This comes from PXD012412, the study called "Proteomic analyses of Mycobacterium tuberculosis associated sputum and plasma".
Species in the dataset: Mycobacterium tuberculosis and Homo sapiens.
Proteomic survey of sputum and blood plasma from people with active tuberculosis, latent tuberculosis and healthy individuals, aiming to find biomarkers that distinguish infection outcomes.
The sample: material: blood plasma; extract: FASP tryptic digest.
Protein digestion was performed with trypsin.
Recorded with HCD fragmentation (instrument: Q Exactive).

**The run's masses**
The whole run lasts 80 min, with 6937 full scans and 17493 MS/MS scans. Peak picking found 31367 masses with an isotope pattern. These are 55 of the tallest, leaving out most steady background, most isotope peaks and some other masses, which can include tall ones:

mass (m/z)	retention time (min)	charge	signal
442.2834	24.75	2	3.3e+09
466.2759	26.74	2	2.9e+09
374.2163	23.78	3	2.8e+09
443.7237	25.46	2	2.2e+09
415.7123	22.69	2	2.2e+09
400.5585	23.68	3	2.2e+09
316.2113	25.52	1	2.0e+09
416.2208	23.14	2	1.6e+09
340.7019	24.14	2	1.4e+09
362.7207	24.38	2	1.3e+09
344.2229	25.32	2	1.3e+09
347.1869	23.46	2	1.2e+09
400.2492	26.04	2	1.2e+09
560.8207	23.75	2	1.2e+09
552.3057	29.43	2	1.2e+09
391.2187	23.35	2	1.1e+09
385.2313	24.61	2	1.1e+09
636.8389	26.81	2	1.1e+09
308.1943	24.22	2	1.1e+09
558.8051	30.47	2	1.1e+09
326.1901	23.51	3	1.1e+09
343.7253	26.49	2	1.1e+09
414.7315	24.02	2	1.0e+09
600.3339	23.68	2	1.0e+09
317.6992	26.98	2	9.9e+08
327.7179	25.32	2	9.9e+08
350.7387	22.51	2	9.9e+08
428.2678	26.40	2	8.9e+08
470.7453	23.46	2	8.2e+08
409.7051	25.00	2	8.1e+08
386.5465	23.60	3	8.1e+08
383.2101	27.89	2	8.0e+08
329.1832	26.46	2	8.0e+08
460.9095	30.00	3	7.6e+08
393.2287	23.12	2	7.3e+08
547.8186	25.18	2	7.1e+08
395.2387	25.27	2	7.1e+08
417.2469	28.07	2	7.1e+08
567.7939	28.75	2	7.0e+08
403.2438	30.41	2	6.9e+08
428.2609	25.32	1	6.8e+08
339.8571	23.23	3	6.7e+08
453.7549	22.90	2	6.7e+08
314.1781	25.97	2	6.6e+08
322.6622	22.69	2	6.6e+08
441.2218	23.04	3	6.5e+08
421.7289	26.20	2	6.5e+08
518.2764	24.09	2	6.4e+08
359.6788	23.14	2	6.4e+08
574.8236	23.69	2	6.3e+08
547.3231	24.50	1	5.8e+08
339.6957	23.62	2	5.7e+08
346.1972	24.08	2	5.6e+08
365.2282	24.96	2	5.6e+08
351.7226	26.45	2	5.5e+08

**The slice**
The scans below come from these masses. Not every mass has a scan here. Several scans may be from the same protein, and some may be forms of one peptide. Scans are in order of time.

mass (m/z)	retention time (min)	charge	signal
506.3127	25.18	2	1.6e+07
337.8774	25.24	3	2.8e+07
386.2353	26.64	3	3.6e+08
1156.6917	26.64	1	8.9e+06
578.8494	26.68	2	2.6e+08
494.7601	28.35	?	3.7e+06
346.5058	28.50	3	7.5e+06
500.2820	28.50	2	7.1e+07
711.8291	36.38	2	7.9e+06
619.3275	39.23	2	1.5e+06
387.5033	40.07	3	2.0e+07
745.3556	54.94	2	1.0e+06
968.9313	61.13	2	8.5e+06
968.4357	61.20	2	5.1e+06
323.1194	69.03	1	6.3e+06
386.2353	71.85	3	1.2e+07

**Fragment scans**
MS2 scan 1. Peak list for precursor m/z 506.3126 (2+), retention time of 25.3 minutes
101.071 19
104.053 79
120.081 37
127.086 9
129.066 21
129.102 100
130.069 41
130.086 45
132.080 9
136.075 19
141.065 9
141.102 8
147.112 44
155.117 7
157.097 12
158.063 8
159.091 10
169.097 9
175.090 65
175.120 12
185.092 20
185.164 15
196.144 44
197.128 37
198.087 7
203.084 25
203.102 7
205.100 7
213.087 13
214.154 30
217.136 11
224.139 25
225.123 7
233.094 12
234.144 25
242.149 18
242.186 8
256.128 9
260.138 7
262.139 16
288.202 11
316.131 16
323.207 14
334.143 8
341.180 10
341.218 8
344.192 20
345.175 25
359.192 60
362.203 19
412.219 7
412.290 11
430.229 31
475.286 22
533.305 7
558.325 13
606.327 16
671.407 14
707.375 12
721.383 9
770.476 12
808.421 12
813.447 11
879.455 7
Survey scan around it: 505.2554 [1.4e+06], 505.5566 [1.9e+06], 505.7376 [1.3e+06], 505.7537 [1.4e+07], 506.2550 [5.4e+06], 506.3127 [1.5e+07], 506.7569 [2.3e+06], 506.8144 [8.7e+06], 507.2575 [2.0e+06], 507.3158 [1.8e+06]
Best candidate: QLVLKAPDK, very strong
Marked peaks:
mz,ion
101.071,a1+
129.102,y1-H2O+
130.086,y1-NH3+
147.112,y1+
214.154,a2+
224.139,b2-H2O+
225.123,b2-NH3+
242.149,b2+
262.139,y2+
323.207,b3-H2O+
341.180,y3-H2O+
341.218,b3+
359.192,y3+
412.219,y4-H2O+
412.290,int(VLKA)
430.229,y4+
558.325,y5+
671.407,y6+
770.476,y7+
Apparently also in the isolation window: MATTMIQSK (2+, m/z 505.75): b2+ 203.084, y2+ 234.144, y3+ 362.203, y4+ 475.286, y5+ 606.327, y6+ 707.375, y7+ 808.421, y8+ 879.455

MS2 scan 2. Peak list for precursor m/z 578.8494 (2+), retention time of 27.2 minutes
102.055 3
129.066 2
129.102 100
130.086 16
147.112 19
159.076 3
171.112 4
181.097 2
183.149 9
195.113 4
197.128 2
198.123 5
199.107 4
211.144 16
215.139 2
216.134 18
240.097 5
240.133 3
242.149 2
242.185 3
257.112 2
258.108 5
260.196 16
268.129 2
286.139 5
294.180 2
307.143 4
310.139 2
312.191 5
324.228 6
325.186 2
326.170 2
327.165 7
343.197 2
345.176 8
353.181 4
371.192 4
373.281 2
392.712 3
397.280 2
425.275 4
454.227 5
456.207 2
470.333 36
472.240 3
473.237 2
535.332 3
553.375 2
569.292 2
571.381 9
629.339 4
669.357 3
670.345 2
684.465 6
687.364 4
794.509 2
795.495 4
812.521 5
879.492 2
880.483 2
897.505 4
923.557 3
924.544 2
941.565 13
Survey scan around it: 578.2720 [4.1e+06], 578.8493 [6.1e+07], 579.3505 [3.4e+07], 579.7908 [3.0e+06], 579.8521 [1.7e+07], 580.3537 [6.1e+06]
Best candidate: SKEQLTPLIK, very strong
Marked peaks:
mz,ion
102.055,immonium E
129.102,y1-H2O+
130.086,y1-NH3+
147.112,y1+
183.149,int(PL-CO)
197.128,int(LT-H2O)
198.123,b2-H2O+
199.107,b2-NH3+
211.144,int(PL)
215.139,int(LT)
216.134,b2+
240.097,int(EQ-H2O)
242.149,int(QL)
242.185,y2-H2O+
258.108,int(EQ)
260.196,y2+
294.180,int(LTP-H2O)
312.191,int(LTP)
324.228,int(PLI)
325.186,int(QLT-H2O)
327.165,b3-H2O+
343.197,int(QLT)
345.176,b3+
353.181,int(EQL-H2O)
371.192,int(EQL)
373.281,y3+
392.712,b7++
425.275,int(LTPL)
456.207,b4-NH3+
470.333,y4+
472.240,int(EQLT)
473.237,b4+
535.332,y9++
553.375,y5-H2O+
569.292,b5-NH3+
571.381,y5+
669.357,b6-H2O+
670.345,b6-NH3+
684.465,y6+
687.364,b6+
794.509,y7-H2O+
795.495,y7-NH3+
812.521,y7+
879.492,b8-H2O+
880.483,b8-NH3+
897.505,b8+
923.557,y8-H2O+
924.544,y8-NH3+
941.565,y8+

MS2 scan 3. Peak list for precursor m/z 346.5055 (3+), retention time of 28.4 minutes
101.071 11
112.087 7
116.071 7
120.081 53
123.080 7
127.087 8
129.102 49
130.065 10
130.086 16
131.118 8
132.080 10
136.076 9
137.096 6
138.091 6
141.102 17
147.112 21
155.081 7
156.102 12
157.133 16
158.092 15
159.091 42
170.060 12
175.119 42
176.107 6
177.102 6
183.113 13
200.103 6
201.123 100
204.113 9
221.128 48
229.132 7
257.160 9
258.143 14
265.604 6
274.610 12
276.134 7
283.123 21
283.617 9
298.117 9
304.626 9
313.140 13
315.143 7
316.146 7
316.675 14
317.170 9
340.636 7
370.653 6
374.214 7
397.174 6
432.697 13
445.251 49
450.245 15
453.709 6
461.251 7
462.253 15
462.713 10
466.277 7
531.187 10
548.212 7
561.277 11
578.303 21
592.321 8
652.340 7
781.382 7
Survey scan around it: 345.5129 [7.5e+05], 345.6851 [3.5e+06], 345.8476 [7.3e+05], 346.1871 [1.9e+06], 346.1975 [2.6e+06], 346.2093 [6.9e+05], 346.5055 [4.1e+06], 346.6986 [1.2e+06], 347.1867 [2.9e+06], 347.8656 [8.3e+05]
Best candidate: LALDNGGLAR plus a calcium ion in place of two protons (+37.947 Da), site not determined, very weak
Marked peaks:
mz,ion
112.087,immonium R-NH3
157.133,a2+
158.092,y1-NH3+
175.119,y1+
229.132,y2-NH3+
370.653,y7++
453.709,y9-H2O++
462.713,y9++
548.212,b5-NH3+

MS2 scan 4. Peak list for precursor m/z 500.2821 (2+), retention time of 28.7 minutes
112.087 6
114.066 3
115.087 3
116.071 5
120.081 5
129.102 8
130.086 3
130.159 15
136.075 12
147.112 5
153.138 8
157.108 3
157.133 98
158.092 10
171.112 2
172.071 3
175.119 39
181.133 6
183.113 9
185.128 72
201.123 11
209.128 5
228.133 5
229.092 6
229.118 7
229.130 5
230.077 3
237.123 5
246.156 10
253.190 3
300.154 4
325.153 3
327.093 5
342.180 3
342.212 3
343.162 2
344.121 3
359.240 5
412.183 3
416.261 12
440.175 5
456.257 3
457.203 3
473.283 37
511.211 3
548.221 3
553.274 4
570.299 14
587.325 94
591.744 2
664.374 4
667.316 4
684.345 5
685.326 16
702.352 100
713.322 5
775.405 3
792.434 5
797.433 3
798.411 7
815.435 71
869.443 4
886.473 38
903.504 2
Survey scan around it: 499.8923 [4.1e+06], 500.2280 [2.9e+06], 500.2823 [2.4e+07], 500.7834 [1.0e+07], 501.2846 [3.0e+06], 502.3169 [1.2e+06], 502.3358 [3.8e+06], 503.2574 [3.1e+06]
Best candidate: LALDNGGLAR, very strong
Marked peaks:
mz,ion
112.087,immonium R-NH3
157.108,y1-H2O+
157.133,a2+
158.092,y1-NH3+
171.112,int(GL)
172.071,int(NG)
175.119,y1+
185.128,b2+
201.123,int(LD-CO)
228.133,int(GGL)
229.092,int(NGG)
229.118,int(LD)
229.130,y2-NH3+
230.077,int(DN)
246.156,y2+
300.154,int(ALD)
342.212,y3-NH3+
343.162,y7-NH3++
344.121,int(DNGG)
359.240,y3+
416.261,y4+
456.257,y5-NH3+
473.283,y5+
570.299,y6-NH3+
587.325,y6+
684.345,y7-H2O+
685.326,y7-NH3+
702.352,y7+
797.433,y8-H2O+
798.411,y8-NH3+
815.435,y8+
869.443,y9-NH3+
886.473,y9+

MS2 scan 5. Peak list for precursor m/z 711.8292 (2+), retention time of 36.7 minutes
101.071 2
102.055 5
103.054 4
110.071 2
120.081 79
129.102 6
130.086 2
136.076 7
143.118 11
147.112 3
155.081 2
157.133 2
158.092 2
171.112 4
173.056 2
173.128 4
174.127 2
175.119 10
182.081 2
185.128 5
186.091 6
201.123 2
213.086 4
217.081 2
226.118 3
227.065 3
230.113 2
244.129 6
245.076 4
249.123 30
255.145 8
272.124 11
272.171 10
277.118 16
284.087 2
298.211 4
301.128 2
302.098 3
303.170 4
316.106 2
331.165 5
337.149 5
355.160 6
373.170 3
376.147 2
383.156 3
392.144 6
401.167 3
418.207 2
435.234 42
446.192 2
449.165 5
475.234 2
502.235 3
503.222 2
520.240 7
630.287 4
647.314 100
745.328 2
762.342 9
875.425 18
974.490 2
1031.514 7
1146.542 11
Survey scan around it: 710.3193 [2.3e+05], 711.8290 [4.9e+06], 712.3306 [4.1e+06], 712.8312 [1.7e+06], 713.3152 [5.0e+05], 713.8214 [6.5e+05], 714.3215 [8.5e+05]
Best candidate: FEDGVLDPDYPR, very strong
Marked peaks:
mz,ion
102.055,immonium E
120.081,immonium F
136.076,immonium Y
158.092,y1-NH3+
173.056,int(DG)
175.119,y1+
213.086,int(DP)
217.081,int(ED-CO)
227.065,int(ED-H2O)
245.076,int(ED)
249.123,a2+
255.145,y2-NH3+
272.124,int(DGV)
272.171,y2+
277.118,b2+
284.087,int(EDG-H2O)
302.098,int(EDG)
376.147,int(PDY)
392.144,b3+
401.167,int(EDGV)
418.207,y3-NH3+
435.234,y3+
449.165,b4+
630.287,y5-NH3+
647.314,y5+
762.342,y6+
875.425,y7+
974.490,y8+
1031.514,y9+
1146.542,y10+

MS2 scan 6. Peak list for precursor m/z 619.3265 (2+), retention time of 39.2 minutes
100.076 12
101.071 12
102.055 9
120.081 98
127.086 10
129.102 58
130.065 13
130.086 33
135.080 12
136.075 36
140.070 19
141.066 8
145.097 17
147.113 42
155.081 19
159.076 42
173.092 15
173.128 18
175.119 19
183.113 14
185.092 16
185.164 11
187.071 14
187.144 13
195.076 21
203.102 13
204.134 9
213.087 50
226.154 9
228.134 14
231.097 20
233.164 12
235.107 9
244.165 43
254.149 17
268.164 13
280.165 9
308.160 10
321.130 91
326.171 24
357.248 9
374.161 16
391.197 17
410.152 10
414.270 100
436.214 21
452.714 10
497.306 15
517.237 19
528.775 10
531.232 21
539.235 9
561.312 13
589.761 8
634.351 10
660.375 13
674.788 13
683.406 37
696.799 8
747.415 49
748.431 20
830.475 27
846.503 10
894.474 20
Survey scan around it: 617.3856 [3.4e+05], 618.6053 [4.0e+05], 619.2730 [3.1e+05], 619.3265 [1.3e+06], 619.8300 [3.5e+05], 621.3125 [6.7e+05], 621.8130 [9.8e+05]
Best candidate: ETLFSVM[+15.9949]PGLK, very strong
Marked peaks:
mz,ion
102.055,a1+
120.081,immonium F
129.102,y1-H2O+
130.086,y1-NH3+
147.113,y1+
203.102,a2+
213.087,b2-H2O+
231.097,b2+
268.164,int(PGL)
326.171,b3-H2O+
414.270,y4+
497.306,y5-CH4SO+
561.312,y5+
660.375,y6+
683.406,y7-CH4SO+
830.475,y8-CH4SO+
894.474,y8+

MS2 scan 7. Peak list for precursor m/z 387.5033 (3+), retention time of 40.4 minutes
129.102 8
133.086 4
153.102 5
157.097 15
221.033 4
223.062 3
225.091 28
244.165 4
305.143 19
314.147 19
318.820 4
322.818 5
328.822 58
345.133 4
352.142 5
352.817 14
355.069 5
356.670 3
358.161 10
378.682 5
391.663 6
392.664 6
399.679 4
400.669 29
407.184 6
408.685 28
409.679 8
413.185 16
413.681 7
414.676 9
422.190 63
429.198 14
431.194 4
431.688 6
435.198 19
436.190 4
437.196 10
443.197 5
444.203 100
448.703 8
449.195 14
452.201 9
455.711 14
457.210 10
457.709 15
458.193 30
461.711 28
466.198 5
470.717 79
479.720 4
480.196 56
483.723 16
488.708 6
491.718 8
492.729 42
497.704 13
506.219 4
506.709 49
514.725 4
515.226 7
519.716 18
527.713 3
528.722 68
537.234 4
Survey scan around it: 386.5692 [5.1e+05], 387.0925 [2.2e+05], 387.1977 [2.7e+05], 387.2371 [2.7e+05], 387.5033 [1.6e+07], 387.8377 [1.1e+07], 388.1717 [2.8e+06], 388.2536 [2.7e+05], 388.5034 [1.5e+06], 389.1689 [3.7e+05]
Best candidate: SDVM[+15.9949]YTDWK, moderate
Marked peaks:
mz,ion
129.102,y1-H2O+
356.670,y5++
431.194,y3-NH3+
470.717,y7-H2O++
479.720,y7++
528.722,y8-NH3++
537.234,y8++

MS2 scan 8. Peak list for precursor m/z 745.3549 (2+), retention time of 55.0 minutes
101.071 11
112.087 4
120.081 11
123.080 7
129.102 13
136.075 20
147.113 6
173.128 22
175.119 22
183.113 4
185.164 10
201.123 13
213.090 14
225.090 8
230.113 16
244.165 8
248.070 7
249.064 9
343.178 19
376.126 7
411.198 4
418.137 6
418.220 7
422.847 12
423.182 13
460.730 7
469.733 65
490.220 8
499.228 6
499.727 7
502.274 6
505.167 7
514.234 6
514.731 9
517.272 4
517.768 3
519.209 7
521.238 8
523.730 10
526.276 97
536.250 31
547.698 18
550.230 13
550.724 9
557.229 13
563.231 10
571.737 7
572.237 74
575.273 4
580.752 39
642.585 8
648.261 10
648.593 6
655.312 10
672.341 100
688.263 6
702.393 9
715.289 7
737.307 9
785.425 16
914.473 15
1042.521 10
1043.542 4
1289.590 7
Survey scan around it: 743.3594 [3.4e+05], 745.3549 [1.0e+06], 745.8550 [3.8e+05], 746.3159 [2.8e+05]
Best candidate: SISC[+57.0215]QEIPGQQSR, very strong
Marked peaks:
mz,ion
101.071,immonium Q
112.087,immonium R-NH3
173.128,a2+
175.119,y1+
183.113,b2-H2O+
201.123,b2+
376.126,int(SC[+57.0215]Q)
411.198,int(PGQQ)
418.137,int(C[+57.0215]QE)
655.312,y6-NH3+
672.341,y6+
688.263,b6-NH3+
785.425,y7+
914.473,y8+
1042.521,y9+
1289.590,y11+

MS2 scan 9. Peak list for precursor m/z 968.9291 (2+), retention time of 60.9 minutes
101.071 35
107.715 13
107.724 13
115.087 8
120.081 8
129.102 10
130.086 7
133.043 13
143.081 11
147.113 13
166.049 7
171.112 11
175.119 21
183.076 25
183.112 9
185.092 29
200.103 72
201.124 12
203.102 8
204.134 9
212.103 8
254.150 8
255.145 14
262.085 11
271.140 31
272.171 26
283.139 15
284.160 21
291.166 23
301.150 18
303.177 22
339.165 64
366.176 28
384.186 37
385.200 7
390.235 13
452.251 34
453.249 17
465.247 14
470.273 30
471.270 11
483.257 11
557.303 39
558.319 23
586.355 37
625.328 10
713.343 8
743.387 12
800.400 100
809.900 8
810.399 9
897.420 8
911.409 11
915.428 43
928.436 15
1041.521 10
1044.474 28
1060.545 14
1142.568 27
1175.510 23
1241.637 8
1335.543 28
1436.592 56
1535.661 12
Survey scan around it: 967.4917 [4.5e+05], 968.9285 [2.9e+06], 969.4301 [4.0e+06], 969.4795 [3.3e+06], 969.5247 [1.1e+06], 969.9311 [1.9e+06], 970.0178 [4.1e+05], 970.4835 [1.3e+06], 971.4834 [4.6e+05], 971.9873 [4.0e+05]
Best candidate: AQTTVTC[+57.0215]MEN[+0.9840]GWSPTPR, very strong
Marked peaks:
mz,ion
101.071,immonium Q
133.043,immonium C(cam)
175.119,y1+
183.076,b2-NH3+
183.112,int(TV-H2O)
185.092,int(SP)
200.103,b2+
201.124,int(TV)
203.102,int(TT)
255.145,y2-NH3+
262.085,int(TC[+57.0215])
272.171,y2+
283.139,b3-H2O+
301.150,b3+
384.186,b4-H2O+
453.249,y4-NH3+
470.273,y4+
483.257,b5-H2O+
557.303,y5+
743.387,y6+
800.400,y7+
897.420,y8-H2O+
915.428,y8+
1044.474,y9+
1175.510,y10+
1335.543,y11+
1436.592,y12+
1535.661,y13+

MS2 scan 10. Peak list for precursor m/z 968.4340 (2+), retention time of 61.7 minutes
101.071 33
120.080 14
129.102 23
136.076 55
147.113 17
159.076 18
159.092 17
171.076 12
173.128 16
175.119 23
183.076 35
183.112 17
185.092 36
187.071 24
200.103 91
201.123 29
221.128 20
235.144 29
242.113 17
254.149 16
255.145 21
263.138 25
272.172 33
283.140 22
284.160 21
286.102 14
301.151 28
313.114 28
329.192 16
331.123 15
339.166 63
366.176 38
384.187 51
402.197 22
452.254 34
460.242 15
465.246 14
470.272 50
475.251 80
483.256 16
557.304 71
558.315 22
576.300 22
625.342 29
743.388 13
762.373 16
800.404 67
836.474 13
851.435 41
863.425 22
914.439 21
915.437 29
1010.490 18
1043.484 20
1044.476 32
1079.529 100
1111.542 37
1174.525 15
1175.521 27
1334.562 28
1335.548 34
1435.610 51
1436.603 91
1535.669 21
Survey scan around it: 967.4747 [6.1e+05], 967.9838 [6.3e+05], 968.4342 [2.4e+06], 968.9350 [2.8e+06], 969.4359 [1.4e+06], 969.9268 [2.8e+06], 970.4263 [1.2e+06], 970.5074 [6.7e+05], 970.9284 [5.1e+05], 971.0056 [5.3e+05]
Relative to scan 9, this peptide measures about 0.99 Da lighter. Shared peaks include that scan's b2+, b3+, y1+, y2+, y4+, y5+, y6+ and y7+. Moved by the same mass: that scan's y8+ to 914.439, y9+ to 1043.484, y10+ to 1174.525, y11+ to 1334.562, y12+ to 1435.610.
Best candidate: AQTTVTC[+57.0215]MENGWSPTPR, very strong
Marked peaks:
mz,ion
101.071,immonium Q
159.092,immonium W
175.119,y1+
183.076,b2-NH3+
200.103,b2+
255.145,y2-NH3+
272.172,y2+
283.140,b3-H2O+
301.151,b3+
384.187,b4-H2O+
402.197,b4+
470.272,y4+
483.256,b5-H2O+
557.304,y5+
743.388,y6+
800.404,y7+
914.439,y8+
1043.484,y9+
1174.525,y10+
1334.562,y11+
1435.610,y12+

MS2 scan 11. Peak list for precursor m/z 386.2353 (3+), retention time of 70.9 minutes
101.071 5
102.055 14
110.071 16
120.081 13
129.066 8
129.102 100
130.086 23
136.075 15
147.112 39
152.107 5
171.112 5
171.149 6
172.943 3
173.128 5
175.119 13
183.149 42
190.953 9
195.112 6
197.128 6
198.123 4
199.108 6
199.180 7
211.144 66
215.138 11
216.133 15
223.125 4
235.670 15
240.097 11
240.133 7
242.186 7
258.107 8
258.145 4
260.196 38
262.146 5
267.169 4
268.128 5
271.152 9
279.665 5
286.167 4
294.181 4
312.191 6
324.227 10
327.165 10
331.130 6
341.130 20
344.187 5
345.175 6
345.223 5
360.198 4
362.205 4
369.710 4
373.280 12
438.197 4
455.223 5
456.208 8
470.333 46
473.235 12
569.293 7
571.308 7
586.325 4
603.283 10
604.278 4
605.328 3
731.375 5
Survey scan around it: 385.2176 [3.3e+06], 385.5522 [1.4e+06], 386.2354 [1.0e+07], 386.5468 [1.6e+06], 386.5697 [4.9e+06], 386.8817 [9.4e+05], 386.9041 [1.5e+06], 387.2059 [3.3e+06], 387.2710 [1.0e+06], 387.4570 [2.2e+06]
Same neutral mass as scan 2, at another charge, but 44 min later. Recurring here: scan 2's b2+, b3+, b4+, y1+, y2+, y3+ and y4+.
Best candidate: SKEQLTPLIK, very strong
Marked peaks:
mz,ion
101.071,immonium Q
102.055,immonium E
129.102,y1-H2O+
130.086,y1-NH3+
147.112,y1+
198.123,b2-H2O+
199.108,b2-NH3+
216.133,b2+
235.670,y4++
242.186,y2-H2O+
260.196,y2+
294.181,int(LTP-H2O)
312.191,int(LTP)
324.227,int(PLI)
327.165,b3-H2O+
344.187,b6++
345.175,b3+
373.280,y3+
455.223,b4-H2O+
456.208,b4-NH3+
470.333,y4+
473.235,b4+
569.293,b5-NH3+

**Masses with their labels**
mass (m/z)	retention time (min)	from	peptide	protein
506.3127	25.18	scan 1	QLVLKAPDK	SERPINA3
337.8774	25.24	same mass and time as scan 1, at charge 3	QLVLKAPDK	SERPINA3
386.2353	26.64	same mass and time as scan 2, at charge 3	SKEQLTPLIK	APOA2
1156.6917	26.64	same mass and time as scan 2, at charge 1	SKEQLTPLIK	APOA2
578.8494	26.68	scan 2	SKEQLTPLIK	APOA2
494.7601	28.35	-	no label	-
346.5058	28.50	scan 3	LALDNGGLAR with a calcium ion in place of two protons (+37.947 Da) (unlocalised) (only a guess)	ITIH4, if the peptide is right
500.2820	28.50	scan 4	LALDNGGLAR	ITIH4
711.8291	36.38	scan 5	FEDGVLDPDYPR	VTN
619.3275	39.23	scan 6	ETLFSVM[+15.9949]PGLK	ITIH4
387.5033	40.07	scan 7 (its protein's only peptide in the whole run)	SDVM[+15.9949]YTDWK (uncertain)	ORM2, if the peptide is right (rests on one peptide)
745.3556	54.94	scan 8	SISC[+57.0215]QEIPGQQSR	CFP
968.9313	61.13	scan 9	AQTTVTC[+57.0215]MEN[+0.9840]GWSPTPR	CFH
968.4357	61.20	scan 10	AQTTVTC[+57.0215]MENGWSPTPR	CFH
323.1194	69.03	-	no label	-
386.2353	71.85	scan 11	SKEQLTPLIK	APOA2

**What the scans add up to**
- Scans 4 and 6: 2 peptides of Inter-alpha-trypsin inhibitor heavy chain H4 (ITIH4, Q14624). These scans cover residues 429-438 and 816-826 of its 930 residues. Scan 3 may belong here too.